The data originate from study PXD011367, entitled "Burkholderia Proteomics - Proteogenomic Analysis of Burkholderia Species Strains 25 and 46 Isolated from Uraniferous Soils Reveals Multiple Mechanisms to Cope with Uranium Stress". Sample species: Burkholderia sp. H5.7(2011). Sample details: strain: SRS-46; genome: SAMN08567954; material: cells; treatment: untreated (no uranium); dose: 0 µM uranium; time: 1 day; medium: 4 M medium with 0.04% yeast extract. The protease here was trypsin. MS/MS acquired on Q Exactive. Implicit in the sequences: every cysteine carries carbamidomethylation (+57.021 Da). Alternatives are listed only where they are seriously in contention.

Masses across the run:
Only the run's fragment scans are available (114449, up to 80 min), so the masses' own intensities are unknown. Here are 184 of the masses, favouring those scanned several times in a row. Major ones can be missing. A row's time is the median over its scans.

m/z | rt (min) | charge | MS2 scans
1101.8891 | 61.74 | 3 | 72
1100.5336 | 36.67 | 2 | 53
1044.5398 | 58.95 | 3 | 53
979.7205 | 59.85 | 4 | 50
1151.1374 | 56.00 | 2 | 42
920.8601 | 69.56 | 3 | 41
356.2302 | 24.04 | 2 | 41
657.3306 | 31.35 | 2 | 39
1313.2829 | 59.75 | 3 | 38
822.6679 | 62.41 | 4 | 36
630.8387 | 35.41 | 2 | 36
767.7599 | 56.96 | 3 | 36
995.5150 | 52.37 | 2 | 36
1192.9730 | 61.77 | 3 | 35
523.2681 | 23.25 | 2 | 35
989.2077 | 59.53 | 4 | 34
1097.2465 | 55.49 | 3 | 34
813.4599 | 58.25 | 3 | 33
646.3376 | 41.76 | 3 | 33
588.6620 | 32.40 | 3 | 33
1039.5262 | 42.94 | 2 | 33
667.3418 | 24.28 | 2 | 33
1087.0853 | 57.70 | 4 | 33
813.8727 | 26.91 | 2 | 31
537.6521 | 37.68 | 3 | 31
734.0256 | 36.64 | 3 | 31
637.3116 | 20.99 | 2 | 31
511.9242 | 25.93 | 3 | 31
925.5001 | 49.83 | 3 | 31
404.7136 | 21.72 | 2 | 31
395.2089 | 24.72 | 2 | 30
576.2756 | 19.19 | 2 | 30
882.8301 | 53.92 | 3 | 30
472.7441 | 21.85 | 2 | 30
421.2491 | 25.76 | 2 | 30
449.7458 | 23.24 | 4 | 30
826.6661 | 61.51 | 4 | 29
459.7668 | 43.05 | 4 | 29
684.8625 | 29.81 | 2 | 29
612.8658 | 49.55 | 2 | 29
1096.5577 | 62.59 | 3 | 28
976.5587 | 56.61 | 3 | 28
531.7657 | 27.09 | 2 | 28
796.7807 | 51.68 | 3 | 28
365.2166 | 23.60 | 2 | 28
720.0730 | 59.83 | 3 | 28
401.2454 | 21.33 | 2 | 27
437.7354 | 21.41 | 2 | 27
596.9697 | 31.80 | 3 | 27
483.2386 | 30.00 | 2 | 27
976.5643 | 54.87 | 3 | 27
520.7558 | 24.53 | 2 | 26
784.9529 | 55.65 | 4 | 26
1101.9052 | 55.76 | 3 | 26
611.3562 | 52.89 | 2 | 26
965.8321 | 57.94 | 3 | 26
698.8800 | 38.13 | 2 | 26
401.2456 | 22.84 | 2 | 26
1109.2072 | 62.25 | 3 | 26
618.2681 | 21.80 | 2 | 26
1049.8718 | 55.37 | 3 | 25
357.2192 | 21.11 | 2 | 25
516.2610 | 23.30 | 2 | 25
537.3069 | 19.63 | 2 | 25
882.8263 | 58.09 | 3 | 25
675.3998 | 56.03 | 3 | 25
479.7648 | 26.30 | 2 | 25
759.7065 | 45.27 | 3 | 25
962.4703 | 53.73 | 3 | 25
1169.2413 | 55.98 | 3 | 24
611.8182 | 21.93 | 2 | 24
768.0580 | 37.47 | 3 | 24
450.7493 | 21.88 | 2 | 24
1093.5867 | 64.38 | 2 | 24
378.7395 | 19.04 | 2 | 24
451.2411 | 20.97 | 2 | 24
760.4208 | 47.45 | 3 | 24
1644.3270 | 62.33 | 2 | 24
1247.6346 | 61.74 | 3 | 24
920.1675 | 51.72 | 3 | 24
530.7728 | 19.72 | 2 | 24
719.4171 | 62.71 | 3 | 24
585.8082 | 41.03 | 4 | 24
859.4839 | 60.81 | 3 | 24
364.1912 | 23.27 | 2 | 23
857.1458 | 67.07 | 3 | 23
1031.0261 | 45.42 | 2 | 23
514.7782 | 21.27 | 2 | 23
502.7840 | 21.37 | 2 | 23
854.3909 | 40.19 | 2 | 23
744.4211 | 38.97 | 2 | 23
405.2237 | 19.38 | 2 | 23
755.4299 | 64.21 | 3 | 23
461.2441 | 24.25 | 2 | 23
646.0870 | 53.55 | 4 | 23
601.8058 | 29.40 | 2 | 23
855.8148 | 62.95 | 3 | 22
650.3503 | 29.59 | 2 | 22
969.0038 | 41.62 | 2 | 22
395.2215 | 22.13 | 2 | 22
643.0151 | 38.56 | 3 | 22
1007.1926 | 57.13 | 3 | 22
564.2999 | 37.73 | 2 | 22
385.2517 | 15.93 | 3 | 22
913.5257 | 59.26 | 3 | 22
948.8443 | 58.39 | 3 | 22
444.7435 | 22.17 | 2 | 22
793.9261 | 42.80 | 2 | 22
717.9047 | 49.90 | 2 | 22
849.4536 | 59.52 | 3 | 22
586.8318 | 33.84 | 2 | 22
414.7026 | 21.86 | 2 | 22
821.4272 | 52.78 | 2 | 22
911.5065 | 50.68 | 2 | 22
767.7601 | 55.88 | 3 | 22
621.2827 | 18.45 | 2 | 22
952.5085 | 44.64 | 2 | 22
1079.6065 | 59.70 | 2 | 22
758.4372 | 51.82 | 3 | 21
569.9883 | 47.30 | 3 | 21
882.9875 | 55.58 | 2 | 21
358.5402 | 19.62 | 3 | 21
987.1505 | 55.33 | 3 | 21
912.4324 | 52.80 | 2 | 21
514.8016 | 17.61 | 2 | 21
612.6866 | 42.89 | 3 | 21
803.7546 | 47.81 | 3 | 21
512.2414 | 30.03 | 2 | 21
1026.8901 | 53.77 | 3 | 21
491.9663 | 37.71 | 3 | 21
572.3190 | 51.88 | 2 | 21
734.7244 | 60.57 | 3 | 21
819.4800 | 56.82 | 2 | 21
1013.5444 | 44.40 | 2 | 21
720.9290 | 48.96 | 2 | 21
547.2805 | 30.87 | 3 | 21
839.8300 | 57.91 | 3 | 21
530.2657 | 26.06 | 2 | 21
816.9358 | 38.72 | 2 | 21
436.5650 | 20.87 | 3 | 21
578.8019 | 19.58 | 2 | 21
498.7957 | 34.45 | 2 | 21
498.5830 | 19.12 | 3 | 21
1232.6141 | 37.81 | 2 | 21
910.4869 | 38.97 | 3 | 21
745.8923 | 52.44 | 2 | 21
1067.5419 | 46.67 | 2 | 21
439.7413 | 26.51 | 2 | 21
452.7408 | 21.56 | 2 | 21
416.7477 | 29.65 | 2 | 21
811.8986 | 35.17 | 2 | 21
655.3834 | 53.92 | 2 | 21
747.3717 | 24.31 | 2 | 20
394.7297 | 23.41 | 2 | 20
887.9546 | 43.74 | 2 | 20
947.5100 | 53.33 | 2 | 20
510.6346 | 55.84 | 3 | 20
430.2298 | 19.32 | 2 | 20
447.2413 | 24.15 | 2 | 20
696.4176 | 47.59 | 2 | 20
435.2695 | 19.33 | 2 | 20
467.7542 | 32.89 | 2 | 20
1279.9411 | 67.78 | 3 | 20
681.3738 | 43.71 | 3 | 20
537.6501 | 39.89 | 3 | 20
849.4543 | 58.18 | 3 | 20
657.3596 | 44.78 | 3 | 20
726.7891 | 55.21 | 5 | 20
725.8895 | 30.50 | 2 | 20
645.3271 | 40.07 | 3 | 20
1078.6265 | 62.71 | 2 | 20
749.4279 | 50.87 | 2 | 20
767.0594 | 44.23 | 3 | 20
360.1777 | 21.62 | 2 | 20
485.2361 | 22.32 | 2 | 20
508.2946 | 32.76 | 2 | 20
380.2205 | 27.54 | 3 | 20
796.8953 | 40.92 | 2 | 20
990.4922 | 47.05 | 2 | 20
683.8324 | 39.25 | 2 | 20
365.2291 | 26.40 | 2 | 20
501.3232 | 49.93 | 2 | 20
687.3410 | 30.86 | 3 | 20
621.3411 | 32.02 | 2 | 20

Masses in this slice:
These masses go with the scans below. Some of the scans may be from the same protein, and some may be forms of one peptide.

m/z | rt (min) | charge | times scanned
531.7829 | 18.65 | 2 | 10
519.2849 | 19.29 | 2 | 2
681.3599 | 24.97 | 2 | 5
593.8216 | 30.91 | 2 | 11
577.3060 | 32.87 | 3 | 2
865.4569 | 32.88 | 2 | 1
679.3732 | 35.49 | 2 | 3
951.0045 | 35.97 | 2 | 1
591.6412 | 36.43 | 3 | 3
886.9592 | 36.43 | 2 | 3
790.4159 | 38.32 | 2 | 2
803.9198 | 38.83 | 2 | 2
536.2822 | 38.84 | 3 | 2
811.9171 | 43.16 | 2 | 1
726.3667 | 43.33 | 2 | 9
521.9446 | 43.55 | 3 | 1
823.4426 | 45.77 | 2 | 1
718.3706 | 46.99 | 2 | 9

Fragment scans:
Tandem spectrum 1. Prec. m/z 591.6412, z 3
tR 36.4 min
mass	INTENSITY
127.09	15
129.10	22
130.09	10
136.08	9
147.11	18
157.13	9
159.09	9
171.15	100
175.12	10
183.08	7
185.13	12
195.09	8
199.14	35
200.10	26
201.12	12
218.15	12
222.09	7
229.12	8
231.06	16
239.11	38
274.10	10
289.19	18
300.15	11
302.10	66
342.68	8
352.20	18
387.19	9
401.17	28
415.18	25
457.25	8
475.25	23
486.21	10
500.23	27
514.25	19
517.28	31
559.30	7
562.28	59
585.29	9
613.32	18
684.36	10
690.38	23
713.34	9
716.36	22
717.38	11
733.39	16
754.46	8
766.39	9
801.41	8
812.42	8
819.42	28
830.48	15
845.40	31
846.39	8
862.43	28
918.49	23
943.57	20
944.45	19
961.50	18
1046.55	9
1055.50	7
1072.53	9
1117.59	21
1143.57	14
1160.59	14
ID: VVDDAIAQVEK[+43.0058]SGEAAK
Assignment confidence: 90%
Protein: ABC transporter (WJ33_09160, A0A103QP50, Burkholderia ubonensis)
Matched peaks:
y1-H2O 129.10
y1-NH3 130.09
y1 147.11
internal-AI-CO 157.13
a2 171.15
internal-AI 185.13
b2 199.14
internal-AQ 200.10
y2-NH3 201.12
y2 218.15
internal-VE 229.12
internal-DD 231.06
internal-SGE 274.10
y3 289.19
internal-DAI 300.15
internal-DDA 302.10
internal-VDDA 401.17
internal-DDAI 415.18
y5 475.25
b5 500.23
y6 562.28
b6 613.32
b7 684.36
y7-NH3 716.36
y7 733.39
b8 812.42
y8-NH3 845.40
y8 862.43
y9 961.50
y10-NH3 1072.53
y11-NH3 1143.57
y11 1160.59

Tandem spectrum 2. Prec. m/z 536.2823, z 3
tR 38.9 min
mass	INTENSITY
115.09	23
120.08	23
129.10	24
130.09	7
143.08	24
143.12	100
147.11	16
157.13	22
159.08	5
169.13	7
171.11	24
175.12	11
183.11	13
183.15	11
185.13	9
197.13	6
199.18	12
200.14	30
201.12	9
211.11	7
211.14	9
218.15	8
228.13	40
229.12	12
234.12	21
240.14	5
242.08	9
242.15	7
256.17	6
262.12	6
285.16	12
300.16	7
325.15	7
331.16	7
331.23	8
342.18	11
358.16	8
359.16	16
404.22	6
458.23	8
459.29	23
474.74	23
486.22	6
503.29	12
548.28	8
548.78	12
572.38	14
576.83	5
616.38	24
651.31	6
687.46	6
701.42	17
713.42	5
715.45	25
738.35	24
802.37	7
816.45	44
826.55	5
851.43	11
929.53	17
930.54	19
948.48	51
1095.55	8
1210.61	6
ID: GLNLNFPLSDSMK[+43.0058]K
Assignment confidence: 75%
Protein: ABC transporter (WJ33_09160, A0A103QP50, Burkholderia ubonensis), if the peptide is right
Matched peaks:
immonium F 120.08
y1-H2O 129.10
y1-NH3 130.09
a2 143.12
y1 147.11
b2 171.11
b3 285.16
internal-NLN 342.18
y8++ 474.74
y9++ 548.28
y5 651.31
y6 738.35
y7 851.43
y8 948.48
y9 1095.55

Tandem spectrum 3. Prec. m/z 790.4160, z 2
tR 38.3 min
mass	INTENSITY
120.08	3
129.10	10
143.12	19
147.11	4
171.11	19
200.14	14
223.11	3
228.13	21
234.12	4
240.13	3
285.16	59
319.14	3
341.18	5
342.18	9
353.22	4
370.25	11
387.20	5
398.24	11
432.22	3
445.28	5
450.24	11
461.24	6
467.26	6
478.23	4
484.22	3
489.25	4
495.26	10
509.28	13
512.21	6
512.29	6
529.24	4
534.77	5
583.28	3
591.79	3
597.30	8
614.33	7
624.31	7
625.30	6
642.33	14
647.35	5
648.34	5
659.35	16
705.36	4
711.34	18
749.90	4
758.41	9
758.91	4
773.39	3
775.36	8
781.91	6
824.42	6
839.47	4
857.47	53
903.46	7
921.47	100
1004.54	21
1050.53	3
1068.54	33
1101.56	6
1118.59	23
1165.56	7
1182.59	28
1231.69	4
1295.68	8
ID: GLNLNFPLSDSM[+15.9949]KK
Assignment confidence: 99%
Protein: ABC transporter (WJ33_09160, A0A103QP50, Burkholderia ubonensis)
Matched peaks:
immonium F 120.08
y1-H2O 129.10
a2 143.12
y1 147.11
b2 171.11
internal-LN-CO 200.14
internal-LN 228.13
b3 285.16
internal-NLN 342.18
a4 370.25
b4 398.24
y4-CH4SO 445.28
y8++ 461.24
internal-NLNF 489.25
b5-NH3 495.26
y4 509.28
b5 512.29
y9++ 534.77
y10++ 591.79
y5 624.31
b6-NH3 642.33
y11++ 648.34
b6 659.35
y12++ 705.36
y6 711.34
p-CH4SO++ 758.41
y7 824.42
y8-CH4SO 857.47
y8-H2O 903.46
y8 921.47
y9-CH4SO 1004.54
y9-H2O 1050.53
y9 1068.54
y10-CH4SO 1118.59
y10-NH3 1165.56
y10 1182.59
y11 1295.68

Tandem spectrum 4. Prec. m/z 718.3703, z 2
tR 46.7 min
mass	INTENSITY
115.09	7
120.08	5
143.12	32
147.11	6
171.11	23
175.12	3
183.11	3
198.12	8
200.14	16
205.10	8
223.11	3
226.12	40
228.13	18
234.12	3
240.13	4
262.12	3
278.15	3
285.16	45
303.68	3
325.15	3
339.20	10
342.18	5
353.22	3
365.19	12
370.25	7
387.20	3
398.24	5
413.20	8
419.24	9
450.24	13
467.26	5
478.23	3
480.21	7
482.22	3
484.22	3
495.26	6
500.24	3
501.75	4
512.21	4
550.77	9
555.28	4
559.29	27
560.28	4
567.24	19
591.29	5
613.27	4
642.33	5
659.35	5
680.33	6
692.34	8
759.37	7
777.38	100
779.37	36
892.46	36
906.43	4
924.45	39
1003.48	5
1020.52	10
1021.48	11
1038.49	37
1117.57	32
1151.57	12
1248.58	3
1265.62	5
Compared with scan 3, this peptide measures about 144.09 Da lighter. Recurring here: scan 3's b2, b3, b4, b6 and y1. Shifted by that mass: scan 3's y4 to 365.19 (y3 here), y5 to 480.21 (y4 here), y6 to 567.24 (y5 here), y7 to 680.33 (y6 here), y8 to 777.38 (y7 here).
ID: GLNLNFPLSDSMK
Assignment confidence: 99%
Protein: ABC transporter (WJ33_09160, A0A103QP50, Burkholderia ubonensis)
Matched peaks:
immonium F 120.08
a2 143.12
y1 147.11
b2 171.11
internal-LN-CO 200.14
internal-LN 228.13
internal-NF-CO 234.12
internal-NF 262.12
y2 278.15
b3 285.16
internal-NLN 342.18
y3 365.19
a4 370.25
b4 398.24
internal-PLSD 413.20
y4 480.21
b5-NH3 495.26
internal-PLSDS 500.24
y5 567.24
b6-NH3 642.33
b6 659.35
y6 680.33
y7-H2O 759.37
y7 777.38
y8-H2O 906.43
y8 924.45
y9 1038.49
y10 1151.57
y11 1265.62
Another precursor seems to contribute: FGIPQISTGDMLR, charge 2, m/z 717.88; its peaks: y1 175.12, b2 205.10, y3 419.24, y5 591.29, y6 692.34, y7 779.37, y8 892.46, y9 1020.52, y10 1117.57

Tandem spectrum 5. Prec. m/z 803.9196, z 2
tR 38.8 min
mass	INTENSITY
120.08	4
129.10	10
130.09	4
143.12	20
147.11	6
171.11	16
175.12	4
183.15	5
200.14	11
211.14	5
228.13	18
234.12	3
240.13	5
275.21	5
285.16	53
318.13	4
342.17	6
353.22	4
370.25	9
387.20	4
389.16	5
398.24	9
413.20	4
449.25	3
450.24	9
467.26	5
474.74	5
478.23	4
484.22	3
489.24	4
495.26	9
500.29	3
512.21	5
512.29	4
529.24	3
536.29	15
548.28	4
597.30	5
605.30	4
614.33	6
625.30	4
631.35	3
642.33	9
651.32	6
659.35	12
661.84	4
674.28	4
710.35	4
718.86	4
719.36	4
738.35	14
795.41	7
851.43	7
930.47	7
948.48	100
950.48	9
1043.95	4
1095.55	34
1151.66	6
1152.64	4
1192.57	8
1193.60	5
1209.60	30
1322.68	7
ID: unidentified

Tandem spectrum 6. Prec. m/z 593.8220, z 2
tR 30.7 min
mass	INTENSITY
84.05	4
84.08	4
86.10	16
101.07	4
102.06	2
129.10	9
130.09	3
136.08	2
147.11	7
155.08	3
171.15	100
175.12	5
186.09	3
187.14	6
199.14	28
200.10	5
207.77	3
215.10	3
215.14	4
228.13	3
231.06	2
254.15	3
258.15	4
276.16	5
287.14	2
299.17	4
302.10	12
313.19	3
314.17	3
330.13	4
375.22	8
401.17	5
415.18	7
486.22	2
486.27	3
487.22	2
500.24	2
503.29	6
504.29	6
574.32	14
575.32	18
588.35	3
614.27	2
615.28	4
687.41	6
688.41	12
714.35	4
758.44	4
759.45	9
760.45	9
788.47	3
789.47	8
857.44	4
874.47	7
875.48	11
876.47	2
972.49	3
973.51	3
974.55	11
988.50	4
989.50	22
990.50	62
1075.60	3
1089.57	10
Against scan 1, this peptide measures about 586.27 Da lighter. Recurring here: scan 1's b2, b5 and y1. Shifted by that mass: scan 1's y8 to 276.16 (y2 here), y9 to 375.22 (y3 here), y11 to 574.32 (y5 here).
ID: VVDDAIAQVEK
Assignment confidence: 99%
Protein: ABC transporter (WJ33_09160, A0A103QP50, Burkholderia ubonensis)
Matched peaks:
immonium E-H2O 84.05
immonium K-NH3 84.08
immonium L/I 86.10
immonium Q 101.07
immonium E 102.06
y1-H2O 129.10
y1-NH3 130.09
y1 147.11
a2 171.15
b2 199.14
y2-H2O 258.15
y2 276.16
internal-AQV 299.17
internal-DDA 302.10
internal-IAQ 313.19
internal-VDD 330.13
y3 375.22
internal-VDDA 401.17
internal-DDAI 415.18
b5 500.24
y4 503.29
y5 574.32
y6 687.41
y7 758.44
y9 988.50

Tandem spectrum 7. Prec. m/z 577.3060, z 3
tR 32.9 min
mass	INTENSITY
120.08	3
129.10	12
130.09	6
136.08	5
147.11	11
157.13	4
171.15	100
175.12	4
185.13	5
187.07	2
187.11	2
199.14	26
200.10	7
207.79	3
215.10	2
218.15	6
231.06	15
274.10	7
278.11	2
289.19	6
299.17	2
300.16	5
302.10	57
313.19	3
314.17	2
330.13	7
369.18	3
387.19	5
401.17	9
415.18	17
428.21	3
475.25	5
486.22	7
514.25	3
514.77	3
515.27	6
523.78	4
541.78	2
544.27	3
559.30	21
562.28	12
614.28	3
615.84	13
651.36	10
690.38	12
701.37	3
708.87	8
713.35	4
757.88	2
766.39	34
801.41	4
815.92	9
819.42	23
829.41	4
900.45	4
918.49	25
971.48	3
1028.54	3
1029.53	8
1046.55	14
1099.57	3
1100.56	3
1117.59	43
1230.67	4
Compared with scan 1, the neutral mass is about 43.01 Da lighter. Shared peaks include scan 1's b2, y1, y2, y3, y5 and y6. Moved by the same mass: that scan's y7 to 690.38, y8 to 819.42, y9 to 918.49, y11 to 1117.59.
ID: VVDDAIAQVEKSGEAAK
Assignment confidence: 99%
Protein: ABC transporter (WJ33_09160, A0A103QP50, Burkholderia ubonensis)
Matched peaks:
y1-H2O 129.10
y1-NH3 130.09
y1 147.11
internal-AI-CO 157.13
a2 171.15
internal-AI 185.13
internal-DA 187.07
internal-VD-CO 187.11
b2 199.14
internal-AQ 200.10
internal-VD 215.10
y2 218.15
internal-DD 231.06
internal-SGE 274.10
y3 289.19
internal-AQV 299.17
internal-DAI 300.16
internal-DDA 302.10
internal-IAQ 313.19
b3 314.17
internal-VDD 330.13
internal-VDDA 401.17
internal-DDAI 415.18
internal-AQVE 428.21
y5 475.25
y10-H2O++ 514.77
y10-NH3++ 515.27
y10++ 523.78
y6-H2O 544.27
y11++ 559.30
y6 562.28
y12++ 615.84
y13++ 651.36
y7 690.38
y14++ 708.87
y15-NH3++ 757.88
y15++ 766.39
y8-H2O 801.41
y16++ 815.92
y8 819.42
y9 918.49
y10-H2O 1028.54
y10-NH3 1029.53
y10 1046.55
y11-H2O 1099.57
y11-NH3 1100.56
y11 1117.59
y12 1230.67

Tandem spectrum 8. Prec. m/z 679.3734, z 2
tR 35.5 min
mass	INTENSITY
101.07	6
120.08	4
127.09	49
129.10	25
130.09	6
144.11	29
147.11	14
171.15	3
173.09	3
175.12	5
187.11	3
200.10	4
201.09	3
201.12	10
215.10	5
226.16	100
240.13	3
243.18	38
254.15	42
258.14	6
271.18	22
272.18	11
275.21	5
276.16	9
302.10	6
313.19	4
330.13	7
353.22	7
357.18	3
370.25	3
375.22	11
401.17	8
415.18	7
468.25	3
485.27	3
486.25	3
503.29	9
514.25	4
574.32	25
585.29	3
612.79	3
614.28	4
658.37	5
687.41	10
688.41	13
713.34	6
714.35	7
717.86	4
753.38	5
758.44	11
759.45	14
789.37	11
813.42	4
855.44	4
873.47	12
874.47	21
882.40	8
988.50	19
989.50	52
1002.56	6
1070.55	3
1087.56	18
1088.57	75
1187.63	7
Relative to scan 6, this peptide measures about 171.10 Da heavier. Recurring here: that scan's y1, y2, y3, y4, y5, y6, y7 and y9. Shifted by that mass: that scan's b2 to 370.25 (b3 here).
ID: K[+43.0058]VVDDAIAQVEK
Assignment confidence: 90%
Protein: ABC transporter (WJ33_09160, A0A103QP50, Burkholderia ubonensis)
Matched peaks:
immonium Q 101.07
y1-H2O 129.10
y1-NH3 130.09
a1 144.11
y1 147.11
a2 243.18
b2-NH3 254.15
y2-H2O 258.14
b2 271.18
y2 276.16
internal-DDA 302.10
internal-IAQ 313.19
internal-VDD 330.13
b3-NH3 353.22
internal-QVE 357.18
b3 370.25
y3 375.22
internal-VDDA 401.17
internal-DDAI 415.18
b4-NH3 468.25
b4 485.27
y4-NH3 486.25
y4 503.29
y5 574.32
y6 687.41
y7 758.44
y8 873.47
y9 988.50
y10 1087.56

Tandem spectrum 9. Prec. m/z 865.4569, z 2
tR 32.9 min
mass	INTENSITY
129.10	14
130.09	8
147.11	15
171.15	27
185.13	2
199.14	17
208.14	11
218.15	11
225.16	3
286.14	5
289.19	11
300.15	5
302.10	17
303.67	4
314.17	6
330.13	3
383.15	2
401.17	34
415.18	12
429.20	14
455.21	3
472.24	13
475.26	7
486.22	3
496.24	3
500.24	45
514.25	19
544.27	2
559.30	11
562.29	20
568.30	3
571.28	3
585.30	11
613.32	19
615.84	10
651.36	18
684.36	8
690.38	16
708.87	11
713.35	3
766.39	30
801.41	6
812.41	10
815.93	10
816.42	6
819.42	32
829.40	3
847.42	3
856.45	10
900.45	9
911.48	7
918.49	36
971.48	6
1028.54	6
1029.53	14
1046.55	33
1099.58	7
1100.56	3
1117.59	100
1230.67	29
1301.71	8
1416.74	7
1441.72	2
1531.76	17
The same neutral mass as scan 7, at another charge and at about the same time. Recurring here: scan 7's y11, y11++, y12, y12++, y13++, y14++, y15++ and y16++.
ID: VVDDAIAQVEKSGEAAK
Assignment confidence: 99%
Protein: ABC transporter (WJ33_09160, A0A103QP50, Burkholderia ubonensis)
Matched peaks:
y1-H2O 129.10
y1-NH3 130.09
y1 147.11
a2 171.15
internal-AI 185.13
b2 199.14
y2 218.15
y3 289.19
internal-DAI 300.15
internal-DDA 302.10
b3 314.17
internal-VDD 330.13
internal-VDDA 401.17
internal-DDAI 415.18
b4 429.20
a5 472.24
y5 475.26
b5 500.24
y6-H2O 544.27
y11++ 559.30
y6 562.29
b6 613.32
y12++ 615.84
y13++ 651.36
b7 684.36
y7 690.38
y14++ 708.87
y15++ 766.39
y8-H2O 801.41
b8 812.41
y16++ 815.93
y8 819.42
p-H2O++ 856.45
b9 911.48
y9 918.49
y10-H2O 1028.54
y10-NH3 1029.53
y10 1046.55
y11-H2O 1099.58
y11-NH3 1100.56
y11 1117.59
y12 1230.67
y13 1301.71
y14 1416.74
b14 1441.72
y15 1531.76

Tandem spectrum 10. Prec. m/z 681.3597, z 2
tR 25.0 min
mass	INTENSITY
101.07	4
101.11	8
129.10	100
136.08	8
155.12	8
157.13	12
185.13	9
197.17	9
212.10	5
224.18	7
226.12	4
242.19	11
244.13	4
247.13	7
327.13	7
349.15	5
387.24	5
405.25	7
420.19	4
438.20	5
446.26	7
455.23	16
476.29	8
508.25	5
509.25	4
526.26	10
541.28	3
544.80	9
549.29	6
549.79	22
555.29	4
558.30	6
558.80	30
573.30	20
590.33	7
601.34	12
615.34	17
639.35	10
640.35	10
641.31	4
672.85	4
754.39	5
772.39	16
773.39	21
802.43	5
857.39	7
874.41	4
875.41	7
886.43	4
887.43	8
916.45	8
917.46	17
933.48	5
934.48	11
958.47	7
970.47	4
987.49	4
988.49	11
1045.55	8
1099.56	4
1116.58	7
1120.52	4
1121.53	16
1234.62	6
ID: KLYANPNDKALD
Assignment confidence: 98%
Protein: ABC transporter (WJ33_09160, A0A103QP50, Burkholderia ubonensis)
Matched peaks:
a1 101.11
immonium Y 136.08
b2-H2O 224.18
b2 242.19
y2 247.13
internal-PND 327.13
internal-YAN 349.15
b3-H2O 387.24
b3 405.25
y4 446.26
internal-PNDK 455.23
b4 476.29
internal-PNDKA 526.26
b10-H2O++ 549.29
b10++ 558.30
b5-NH3 573.30
b5 590.33
internal-PNDKAL 639.35
p-NH3++ 672.85
y7 772.39
y8 886.43
b8 916.45
y10 1120.52

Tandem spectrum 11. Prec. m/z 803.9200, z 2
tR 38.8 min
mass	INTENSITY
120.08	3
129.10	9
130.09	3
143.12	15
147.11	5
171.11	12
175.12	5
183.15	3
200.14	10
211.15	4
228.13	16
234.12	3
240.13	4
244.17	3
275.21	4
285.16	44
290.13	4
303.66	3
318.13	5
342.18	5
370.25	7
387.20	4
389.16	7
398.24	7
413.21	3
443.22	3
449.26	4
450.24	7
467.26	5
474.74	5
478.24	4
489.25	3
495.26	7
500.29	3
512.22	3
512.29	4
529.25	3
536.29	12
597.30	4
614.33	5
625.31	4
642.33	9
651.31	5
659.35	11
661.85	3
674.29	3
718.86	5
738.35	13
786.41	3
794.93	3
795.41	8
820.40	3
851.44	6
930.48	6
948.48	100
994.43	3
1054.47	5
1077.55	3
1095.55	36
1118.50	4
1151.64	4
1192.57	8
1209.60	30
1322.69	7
ID: GLNLNFPLSDSMK[+43.0058]K
Assignment confidence: 40%
Protein: ABC transporter (WJ33_09160, A0A103QP50, Burkholderia ubonensis), if the peptide is right
Matched peaks:
immonium F 120.08
y1-H2O 129.10
y1-NH3 130.09
a2 143.12
y1 147.11
b2 171.11
internal-PL-CO 183.15
internal-LN-CO 200.14
internal-PL 211.15
internal-LN 228.13
b3 285.16
internal-NLN 342.18
a4 370.25
b4 398.24
internal-PLSD 413.21
y3 449.26
y8++ 474.74
internal-NLNF 489.25
b5-NH3 495.26
b5 512.29
y4 536.29
b6-NH3 642.33
y5 651.31
b6 659.35
y11++ 661.85
y12++ 718.86
y6 738.35
p-NH3++ 795.41
y7 851.44
y8-H2O 930.48
y8 948.48
y9-H2O 1077.55
y9 1095.55
y10-NH3 1192.57
y10 1209.60
y11 1322.69

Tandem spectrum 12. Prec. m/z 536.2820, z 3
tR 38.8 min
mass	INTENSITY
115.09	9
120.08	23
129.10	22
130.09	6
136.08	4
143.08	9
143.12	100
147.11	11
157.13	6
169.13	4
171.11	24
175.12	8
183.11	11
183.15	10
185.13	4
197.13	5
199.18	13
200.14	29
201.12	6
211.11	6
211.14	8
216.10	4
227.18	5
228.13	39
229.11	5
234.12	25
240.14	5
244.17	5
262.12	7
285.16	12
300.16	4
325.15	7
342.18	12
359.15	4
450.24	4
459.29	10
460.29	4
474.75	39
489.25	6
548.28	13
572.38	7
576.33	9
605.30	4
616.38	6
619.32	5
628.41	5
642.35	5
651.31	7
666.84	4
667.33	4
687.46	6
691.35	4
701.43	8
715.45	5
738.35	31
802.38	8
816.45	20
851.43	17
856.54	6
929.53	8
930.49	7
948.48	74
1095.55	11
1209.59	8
Compared with scan 3, this peptide measures about 27.01 Da heavier. Shared peaks include scan 3's b2, b3 and y1. Shifted by that mass, divided by the ion's charge: that scan's y5 to 651.31, y6 to 738.35, y7 to 851.43, y8 to 948.48, y8++ to 474.75.
ID: GLNLNFPLSDSMK[+43.0058]K
Assignment confidence: 55%
Protein: ABC transporter (WJ33_09160, A0A103QP50, Burkholderia ubonensis), if the peptide is right
Matched peaks:
immonium F 120.08
y1-H2O 129.10
y1-NH3 130.09
a2 143.12
y1 147.11
b2 171.11
internal-LS-H2O 183.11
internal-PL-CO 183.15
internal-LN-CO 200.14
internal-LS 201.12
internal-PL 211.14
internal-LN 228.13
internal-NF-CO 234.12
internal-NF 262.12
b3 285.16
internal-NLN 342.18
y8++ 474.75
internal-NLNF 489.25
y9++ 548.28
y10++ 605.30
y5 651.31
y6 738.35
y7 851.43
y8 948.48
y9 1095.55
y10 1209.59

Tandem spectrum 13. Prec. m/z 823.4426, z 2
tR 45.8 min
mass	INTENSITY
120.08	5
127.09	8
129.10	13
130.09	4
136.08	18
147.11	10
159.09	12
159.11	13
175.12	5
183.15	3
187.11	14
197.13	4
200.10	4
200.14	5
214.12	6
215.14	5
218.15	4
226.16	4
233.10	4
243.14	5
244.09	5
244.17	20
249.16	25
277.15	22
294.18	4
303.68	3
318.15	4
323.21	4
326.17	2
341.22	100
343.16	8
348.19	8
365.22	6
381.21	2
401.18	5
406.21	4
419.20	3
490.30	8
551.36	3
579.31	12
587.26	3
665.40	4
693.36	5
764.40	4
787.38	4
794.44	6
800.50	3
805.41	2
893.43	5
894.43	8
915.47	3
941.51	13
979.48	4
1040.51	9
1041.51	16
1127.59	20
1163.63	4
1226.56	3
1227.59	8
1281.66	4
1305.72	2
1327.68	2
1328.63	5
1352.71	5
ID: IYAK[+43.0058]WFENPIPPK
Assignment confidence: 90%
Protein: ABC transporter (WJ33_09160, A0A103QP50, Burkholderia ubonensis)
Matched peaks:
immonium F 120.08
y1-H2O 129.10
y1-NH3 130.09
immonium Y 136.08
y1 147.11
immonium W 159.09
y2-H2O 226.16
internal-AK[+43.0058] 243.14
internal-EN 244.09
y2 244.17
a2 249.16
b2 277.15
y3-H2O 323.21
y3 341.22
b3 348.19
internal-YAK[+43.0058] 406.21
y5 551.36
y6 665.40
y7 794.44
y8 941.51
y9 1127.59
y10-NH3 1281.66
y11-NH3 1352.71

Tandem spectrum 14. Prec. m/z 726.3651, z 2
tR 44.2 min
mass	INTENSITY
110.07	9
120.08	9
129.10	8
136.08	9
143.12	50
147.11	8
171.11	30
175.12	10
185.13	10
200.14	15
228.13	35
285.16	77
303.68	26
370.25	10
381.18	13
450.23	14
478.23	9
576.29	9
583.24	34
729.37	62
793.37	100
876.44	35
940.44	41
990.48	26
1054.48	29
Relative to scan 4, this peptide measures about 15.99 Da heavier. The peaks in common include that scan's b2, b3 and y1. Moved by the same mass: that scan's y3 to 381.18, y5 to 583.24, y7 to 793.37, y8 to 940.44, y9 to 1054.48.
ID: GLNLNFPLSDSM[+15.9949]K
Assignment confidence: 99%
Protein: ABC transporter (WJ33_09160, A0A103QP50, Burkholderia ubonensis)
Matched peaks:
immonium F 120.08
y1-H2O 129.10
a2 143.12
y1 147.11
b2 171.11
internal-LN-CO 200.14
internal-LN 228.13
b3 285.16
y3 381.18
y5 583.24
y7-CH4SO 729.37
y7 793.37
y8-CH4SO 876.44
y8 940.44
y9-CH4SO 990.48
y9 1054.48

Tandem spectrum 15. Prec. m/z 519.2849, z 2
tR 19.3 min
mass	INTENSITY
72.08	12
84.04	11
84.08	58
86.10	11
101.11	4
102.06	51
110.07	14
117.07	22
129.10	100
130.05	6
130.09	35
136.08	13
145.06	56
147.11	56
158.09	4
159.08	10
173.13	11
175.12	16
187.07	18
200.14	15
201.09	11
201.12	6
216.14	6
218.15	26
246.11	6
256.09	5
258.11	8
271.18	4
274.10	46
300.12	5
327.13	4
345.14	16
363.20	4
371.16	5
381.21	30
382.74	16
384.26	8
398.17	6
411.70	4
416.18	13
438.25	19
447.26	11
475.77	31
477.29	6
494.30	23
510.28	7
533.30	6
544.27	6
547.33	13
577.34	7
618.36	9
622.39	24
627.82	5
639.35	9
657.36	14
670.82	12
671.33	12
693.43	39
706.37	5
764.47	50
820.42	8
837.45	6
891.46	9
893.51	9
ID: SGEAAKIYAK
Assignment confidence: 99%
Protein: ABC transporter (WJ33_09160, A0A103QP50, Burkholderia ubonensis)
Matched peaks:
immonium E-H2O 84.04
immonium K-NH3 84.08
immonium L/I 86.10
immonium K 101.11
immonium E 102.06
a2 117.07
y1-H2O 129.10
y1-NH3 130.09
immonium Y 136.08
b2 145.06
y1 147.11
internal-GE-CO 159.08
internal-GE 187.07
y2-H2O 200.14
internal-EA 201.09
y2-NH3 201.12
y2 218.15
a3 246.11
b3-H2O 256.09
internal-GEA 258.11
internal-AAK 271.18
b3 274.10
b4-H2O 327.13
b4 345.14
y3 381.21
y7++ 382.74
internal-AAKI 384.26
b5-H2O 398.17
b5 416.18
y8-H2O++ 438.25
y8++ 447.26
y9++ 475.77
y4 494.30
p-H2O++ 510.28
b6 544.27
y5 622.39
b7-H2O 639.35
b7 657.36
y6 693.43
y7 764.47
b8 820.42
b9 891.46
y8 893.51

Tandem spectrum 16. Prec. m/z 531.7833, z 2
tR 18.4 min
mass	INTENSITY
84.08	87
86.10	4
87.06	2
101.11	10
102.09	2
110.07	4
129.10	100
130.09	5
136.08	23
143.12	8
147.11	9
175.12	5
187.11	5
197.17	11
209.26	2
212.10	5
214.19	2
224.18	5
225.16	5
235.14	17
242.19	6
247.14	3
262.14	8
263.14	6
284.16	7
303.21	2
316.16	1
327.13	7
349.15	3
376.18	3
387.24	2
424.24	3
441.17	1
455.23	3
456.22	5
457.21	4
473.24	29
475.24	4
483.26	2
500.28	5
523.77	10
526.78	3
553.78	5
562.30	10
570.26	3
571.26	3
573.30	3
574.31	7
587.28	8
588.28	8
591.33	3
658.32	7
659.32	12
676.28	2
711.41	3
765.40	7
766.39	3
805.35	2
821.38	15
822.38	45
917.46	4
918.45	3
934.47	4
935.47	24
Against scan 10, this peptide measures about 299.15 Da lighter. The peaks in common include scan 10's b2. Shifted by that mass: that scan's y4 to 147.11 (y1 here), y7 to 473.24 (y4 here), y8 to 587.28 (y5 here), y10 to 821.38 (y7 here).
ID: KLYANPNDK
Assignment confidence: 99%
Protein: ABC transporter (WJ33_09160, A0A103QP50, Burkholderia ubonensis)
Matched peaks:
immonium K-NH3 84.08
immonium L/I 86.10
immonium N 87.06
a1 101.11
y1-H2O 129.10
y1-NH3 130.09
immonium Y 136.08
y1 147.11
a2 214.19
b2-H2O 224.18
b2-NH3 225.16
b2 242.19
y2 262.14
internal-PND 327.13
internal-YAN 349.15
y3 376.18
b3-H2O 387.24
internal-NPND 441.17
y4-H2O 455.23
y4 473.24
b5-NH3 573.30
y5 587.28
y6 658.32
y7 821.38
y8 934.47

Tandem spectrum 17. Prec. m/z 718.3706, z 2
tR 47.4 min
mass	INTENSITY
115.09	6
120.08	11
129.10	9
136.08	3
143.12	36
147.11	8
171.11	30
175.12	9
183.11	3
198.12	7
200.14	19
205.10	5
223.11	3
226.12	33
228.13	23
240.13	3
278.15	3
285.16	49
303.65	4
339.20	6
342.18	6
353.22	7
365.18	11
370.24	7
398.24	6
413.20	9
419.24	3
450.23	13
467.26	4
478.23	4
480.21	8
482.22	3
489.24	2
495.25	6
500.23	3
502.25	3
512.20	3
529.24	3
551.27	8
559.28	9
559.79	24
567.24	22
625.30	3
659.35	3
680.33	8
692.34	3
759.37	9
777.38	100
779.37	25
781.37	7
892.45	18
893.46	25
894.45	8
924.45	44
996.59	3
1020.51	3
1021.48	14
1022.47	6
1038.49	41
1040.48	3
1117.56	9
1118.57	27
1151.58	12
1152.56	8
The same precursor as scan 4. Shared peaks include that scan's y3, y4, y5, y6, y7, y8, y9 and y10.
ID: GLNLNFPLSDSMK
Assignment confidence: 99%
Protein: ABC transporter (WJ33_09160, A0A103QP50, Burkholderia ubonensis)
Matched peaks:
immonium F 120.08
y1-H2O 129.10
a2 143.12
y1 147.11
b2 171.11
internal-LN-CO 200.14
internal-LN 228.13
y2 278.15
b3 285.16
internal-NLN 342.18
y3 365.18
a4 370.24
b4 398.24
internal-PLSD 413.20
y4 480.21
b5-NH3 495.25
y5 567.24
b6 659.35
y6 680.33
y7-H2O 759.37
y7 777.38
y8 924.45
y9 1038.49
y10 1151.58
Another precursor seems to contribute: FGIPQISTGDMLR, charge 2, m/z 717.87; its peaks: y1 175.12, b2 205.10, y3 419.24, y7 779.37, y8 892.45, y9 1020.51, y10 1117.56

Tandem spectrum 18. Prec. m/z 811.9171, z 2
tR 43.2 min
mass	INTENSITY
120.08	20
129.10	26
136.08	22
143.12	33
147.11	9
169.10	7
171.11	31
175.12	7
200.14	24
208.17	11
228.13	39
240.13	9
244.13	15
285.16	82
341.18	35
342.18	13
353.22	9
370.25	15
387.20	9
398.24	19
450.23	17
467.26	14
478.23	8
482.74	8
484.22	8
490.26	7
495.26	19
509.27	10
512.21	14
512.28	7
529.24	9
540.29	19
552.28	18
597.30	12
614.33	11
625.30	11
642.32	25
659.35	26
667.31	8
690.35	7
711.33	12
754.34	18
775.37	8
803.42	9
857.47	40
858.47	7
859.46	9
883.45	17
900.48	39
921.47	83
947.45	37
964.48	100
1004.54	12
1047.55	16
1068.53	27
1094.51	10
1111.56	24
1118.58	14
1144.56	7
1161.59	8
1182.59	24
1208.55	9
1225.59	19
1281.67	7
Against scan 3, this peptide measures about 43.00 Da heavier. Recurring here: that scan's b2, b3, b4, b5, b6 and y1. Shifted by that mass, divided by the ion's charge: scan 3's y4 to 552.28, y5 to 667.31, y6 to 754.34, y8 to 964.48, y8++ to 482.74.
ID: GLNLNFPLSDSM[+15.9949]K[+43.0058]K
Assignment confidence: 90%
Protein: ABC transporter (WJ33_09160, A0A103QP50, Burkholderia ubonensis)
Matched peaks:
immonium F 120.08
y1-H2O 129.10
a2 143.12
y1 147.11
b2 171.11
internal-LN-CO 200.14
internal-LN 228.13
b3 285.16
internal-NLN 342.18
a4 370.25
b4 398.24
y8++ 482.74
b5-NH3 495.26
b5 512.28
y4 552.28
b6-NH3 642.32
b6 659.35
y5 667.31
y6-CH4SO 690.35
y6 754.34
y8-CH4SO 900.48
y8-NH3 947.45
y8 964.48
y9-CH4SO 1047.55
y9-NH3 1094.51
y9 1111.56
y10-CH4SO 1161.59
y10 1225.59

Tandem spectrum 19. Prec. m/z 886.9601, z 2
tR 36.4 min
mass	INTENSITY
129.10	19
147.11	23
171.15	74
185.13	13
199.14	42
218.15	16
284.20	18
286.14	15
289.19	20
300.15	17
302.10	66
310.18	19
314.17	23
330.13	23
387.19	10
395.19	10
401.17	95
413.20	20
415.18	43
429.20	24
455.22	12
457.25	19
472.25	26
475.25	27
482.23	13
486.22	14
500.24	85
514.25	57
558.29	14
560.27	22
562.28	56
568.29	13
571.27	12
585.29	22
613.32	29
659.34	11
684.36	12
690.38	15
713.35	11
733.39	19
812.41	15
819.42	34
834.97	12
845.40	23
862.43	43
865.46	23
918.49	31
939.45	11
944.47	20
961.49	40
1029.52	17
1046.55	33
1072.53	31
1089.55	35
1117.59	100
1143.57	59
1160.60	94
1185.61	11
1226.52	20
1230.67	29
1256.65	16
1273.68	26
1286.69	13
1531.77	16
Same neutral mass as scan 1, in a different charge state and at about the same time. Recurring here: scan 1's y2, y3, y5, y6, y7, y8, y9 and y11.
ID: VVDDAIAQVEK[+43.0058]SGEAAK
Assignment confidence: 90%
Protein: ABC transporter (WJ33_09160, A0A103QP50, Burkholderia ubonensis)
Matched peaks:
y1-H2O 129.10
y1 147.11
a2 171.15
internal-AI 185.13
b2 199.14
y2 218.15
y3 289.19
internal-DAI 300.15
internal-DDA 302.10
b3 314.17
internal-VDD 330.13
internal-VDDA 401.17
internal-DDAI 415.18
b4 429.20
y5-H2O 457.25
y9-H2O++ 472.25
y5 475.25
b5-H2O 482.23
b5 500.24
y6 562.28
b6 613.32
b7 684.36
y7 733.39
b8 812.41
y8-NH3 845.40
y8 862.43
y9-NH3 944.47
y9 961.49
y10-NH3 1072.53
y10 1089.55
y11-NH3 1143.57
y11 1160.60
y12-NH3 1256.65
y12 1273.68

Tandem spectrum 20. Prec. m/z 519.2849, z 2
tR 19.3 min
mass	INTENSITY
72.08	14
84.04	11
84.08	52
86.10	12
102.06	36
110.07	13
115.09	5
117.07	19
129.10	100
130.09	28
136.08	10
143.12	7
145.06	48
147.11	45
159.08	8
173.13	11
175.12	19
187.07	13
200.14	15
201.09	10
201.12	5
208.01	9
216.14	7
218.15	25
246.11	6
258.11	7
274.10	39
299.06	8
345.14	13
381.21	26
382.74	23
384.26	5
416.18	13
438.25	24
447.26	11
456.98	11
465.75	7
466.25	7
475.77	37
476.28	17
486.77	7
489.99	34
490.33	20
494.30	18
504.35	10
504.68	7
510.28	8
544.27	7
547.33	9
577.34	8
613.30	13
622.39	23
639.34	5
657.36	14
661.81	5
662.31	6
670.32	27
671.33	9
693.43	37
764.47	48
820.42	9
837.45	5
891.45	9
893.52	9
The same precursor as scan 15 and at about the same time. The peaks in common include that scan's y4, y5, y6, y7, y7++, y8, y8++ and y9++.
ID: SGEAAKIYAK
Assignment confidence: 99%
Protein: ABC transporter (WJ33_09160, A0A103QP50, Burkholderia ubonensis)
Matched peaks:
immonium E-H2O 84.04
immonium K-NH3 84.08
immonium L/I 86.10
immonium E 102.06
a2 117.07
y1-H2O 129.10
y1-NH3 130.09
immonium Y 136.08
b2 145.06
y1 147.11
internal-GE-CO 159.08
internal-GE 187.07
y2-H2O 200.14
internal-EA 201.09
y2-NH3 201.12
y2 218.15
a3 246.11
internal-GEA 258.11
b3 274.10
b4 345.14
y3 381.21
y7++ 382.74
internal-AAKI 384.26
b5 416.18
y8-H2O++ 438.25
y8++ 447.26
y9++ 475.77
y4 494.30
p-H2O++ 510.28
b6 544.27
y5 622.39
b7-H2O 639.34
b7 657.36
y6 693.43
y7 764.47
b8 820.42
b9 891.45
y8 893.52

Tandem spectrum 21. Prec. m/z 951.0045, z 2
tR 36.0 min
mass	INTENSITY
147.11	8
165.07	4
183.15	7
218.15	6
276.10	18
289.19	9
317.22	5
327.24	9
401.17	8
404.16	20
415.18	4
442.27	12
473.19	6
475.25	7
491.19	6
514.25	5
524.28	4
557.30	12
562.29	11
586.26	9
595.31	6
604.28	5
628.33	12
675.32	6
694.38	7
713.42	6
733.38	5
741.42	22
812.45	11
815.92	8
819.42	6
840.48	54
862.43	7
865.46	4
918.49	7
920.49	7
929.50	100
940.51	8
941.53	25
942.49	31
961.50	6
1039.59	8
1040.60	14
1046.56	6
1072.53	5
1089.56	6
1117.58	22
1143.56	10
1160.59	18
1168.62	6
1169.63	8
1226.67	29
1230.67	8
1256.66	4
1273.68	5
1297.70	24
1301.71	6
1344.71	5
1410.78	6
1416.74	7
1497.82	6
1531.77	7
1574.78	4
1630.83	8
Against scan 19, this peptide measures about 128.09 Da heavier. Shared peaks include that scan's y5, y6, y7, y8, y9, y10, y11 and y12. Moved by the same mass: that scan's b2 to 327.24 (b3 here), b3 to 442.27 (b4 here), b4 to 557.30 (b5 here), b5 to 628.33 (b6 here), b6 to 741.42 (b7 here).
ID: KVVDDAIAQVEK[+43.0058]SGEAAK
Assignment confidence: 90%
Protein: ABC transporter (WJ33_09160, A0A103QP50, Burkholderia ubonensis)
Matched peaks:
y1 147.11
y2 218.15
y3 289.19
b3 327.24
internal-VDDA 401.17
internal-DDAI 415.18
b4 442.27
y5 475.25
b5 557.30
y6 562.29
b6 628.33
a7 713.42
y7 733.38
b7 741.42
b8 812.45
y8 862.43
b9 940.51
p-NH3++ 942.49
y9 961.50
b10 1039.59
y10-NH3 1072.53
y10 1089.56
y11-NH3 1143.56
y11 1160.59
b11 1168.62
y12-NH3 1256.66
y12 1273.68
y13 1344.71
y15 1574.78

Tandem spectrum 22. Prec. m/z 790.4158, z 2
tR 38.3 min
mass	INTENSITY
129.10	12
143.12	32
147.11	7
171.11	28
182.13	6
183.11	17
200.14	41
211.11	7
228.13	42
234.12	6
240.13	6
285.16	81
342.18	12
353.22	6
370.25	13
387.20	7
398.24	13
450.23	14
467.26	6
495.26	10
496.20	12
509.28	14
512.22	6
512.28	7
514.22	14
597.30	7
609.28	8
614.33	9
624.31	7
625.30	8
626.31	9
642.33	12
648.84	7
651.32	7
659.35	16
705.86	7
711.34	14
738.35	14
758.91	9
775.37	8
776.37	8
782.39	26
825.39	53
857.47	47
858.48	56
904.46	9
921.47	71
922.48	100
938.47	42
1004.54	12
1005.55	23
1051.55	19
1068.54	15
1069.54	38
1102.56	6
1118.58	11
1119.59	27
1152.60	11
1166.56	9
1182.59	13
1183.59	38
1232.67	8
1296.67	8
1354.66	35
The same precursor as scan 3 and at about the same time. Recurring here: that scan's b5, b6, y1, y4, y6, y8, y9 and y10.
ID: GLNLNFPLSDSM[+15.9949]KK
Assignment confidence: 99%
Protein: ABC transporter (WJ33_09160, A0A103QP50, Burkholderia ubonensis)
Matched peaks:
y1-H2O 129.10
a2 143.12
y1 147.11
b2 171.11
b3 285.16
internal-NLN 342.18
a4 370.25
b4 398.24
b5-NH3 495.26
y4 509.28
b5 512.28
b6-NH3 642.33
b6 659.35
y6 711.34
y8-CH4SO 857.47
y8 921.47
y9-CH4SO 1004.54
y9 1068.54
y10-CH4SO 1118.58
y10 1182.59
Another precursor seems to contribute: QVSDTLLSSSGNAFR, charge 2, m/z 791.40; its peaks: b2 228.13, y6 651.32, y7 738.35, y8 825.39, y9 938.47, y11 1152.60, y13 1354.66

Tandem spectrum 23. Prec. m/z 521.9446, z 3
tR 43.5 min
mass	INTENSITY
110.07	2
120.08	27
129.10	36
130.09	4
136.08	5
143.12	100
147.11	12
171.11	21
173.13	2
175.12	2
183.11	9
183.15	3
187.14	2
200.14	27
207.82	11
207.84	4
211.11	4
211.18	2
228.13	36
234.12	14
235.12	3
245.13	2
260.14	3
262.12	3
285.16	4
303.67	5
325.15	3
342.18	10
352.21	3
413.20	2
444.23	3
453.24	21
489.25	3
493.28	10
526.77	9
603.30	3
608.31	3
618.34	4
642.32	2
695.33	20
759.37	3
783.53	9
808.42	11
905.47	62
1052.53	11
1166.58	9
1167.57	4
Compared with scan 22, this peptide measures about 16.01 Da lighter. The peaks in common include scan 22's b2, b3 and y1. Shifted by that mass: that scan's y4 to 493.28, y6 to 695.33, y8 to 905.47, y10 to 1166.58.
ID: GLNLNFPLSDSMKK
Assignment confidence: 99%
Protein: ABC transporter (WJ33_09160, A0A103QP50, Burkholderia ubonensis)
Matched peaks:
immonium F 120.08
y1-H2O 129.10
y1-NH3 130.09
a2 143.12
y1 147.11
b2 171.11
internal-LN-CO 200.14
internal-LN 228.13
internal-NF-CO 234.12
internal-FP 245.13
internal-MK 260.14
internal-NF 262.12
b3 285.16
internal-NLN 342.18
y8-H2O++ 444.23
y8++ 453.24
internal-NLNF 489.25
y4 493.28
y9++ 526.77
y5 608.31
b6-NH3 642.32
y6 695.33
y7 808.42
y8 905.47
y10 1166.58

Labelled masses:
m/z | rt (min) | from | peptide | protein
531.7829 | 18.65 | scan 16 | KLYANPNDK | ABC transporter (A0A103QP50)
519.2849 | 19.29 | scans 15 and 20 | SGEAAKIYAK | ABC transporter (A0A103QP50)
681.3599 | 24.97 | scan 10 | KLYANPNDKALD | ABC transporter (A0A103QP50)
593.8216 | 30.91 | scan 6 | VVDDAIAQVEK | ABC transporter (A0A103QP50)
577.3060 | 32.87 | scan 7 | VVDDAIAQVEKSGEAAK | ABC transporter (A0A103QP50)
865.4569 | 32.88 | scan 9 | VVDDAIAQVEKSGEAAK | ABC transporter (A0A103QP50)
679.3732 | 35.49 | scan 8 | K[+43.0058]VVDDAIAQVEK | ABC transporter (A0A103QP50)
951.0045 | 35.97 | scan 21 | KVVDDAIAQVEK[+43.0058]SGEAAK | ABC transporter (A0A103QP50)
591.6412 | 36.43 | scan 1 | VVDDAIAQVEK[+43.0058]SGEAAK | ABC transporter (A0A103QP50)
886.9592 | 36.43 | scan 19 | VVDDAIAQVEK[+43.0058]SGEAAK | ABC transporter (A0A103QP50)
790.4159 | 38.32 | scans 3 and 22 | GLNLNFPLSDSM[+15.9949]KK | ABC transporter (A0A103QP50)
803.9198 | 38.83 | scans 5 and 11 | GLNLNFPLSDSMK[+43.0058]K (only a guess) | ABC transporter (A0A103QP50), if the peptide is right
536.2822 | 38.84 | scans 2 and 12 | GLNLNFPLSDSMK[+43.0058]K (uncertain) | ABC transporter (A0A103QP50), if the peptide is right
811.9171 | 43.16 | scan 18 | GLNLNFPLSDSM[+15.9949]K[+43.0058]K | ABC transporter (A0A103QP50)
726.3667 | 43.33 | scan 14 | GLNLNFPLSDSM[+15.9949]K | ABC transporter (A0A103QP50)
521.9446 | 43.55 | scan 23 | GLNLNFPLSDSMKK | ABC transporter (A0A103QP50)
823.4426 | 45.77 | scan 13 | IYAK[+43.0058]WFENPIPPK | ABC transporter (A0A103QP50)
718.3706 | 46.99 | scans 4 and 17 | GLNLNFPLSDSMK | ABC transporter (A0A103QP50)

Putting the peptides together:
- Scans 1, 3, 4, 6, 7, 8, 9, 10, 13, 14, 15, 16, 17, 18, 19, 20, 21, 22 and 23: 10 peptides of ABC transporter (WJ33_09160, A0A103QP50, Burkholderia ubonensis). These scans cover residues 242-297 of its 297 residues. Scans 2, 11 and 12 may belong here too.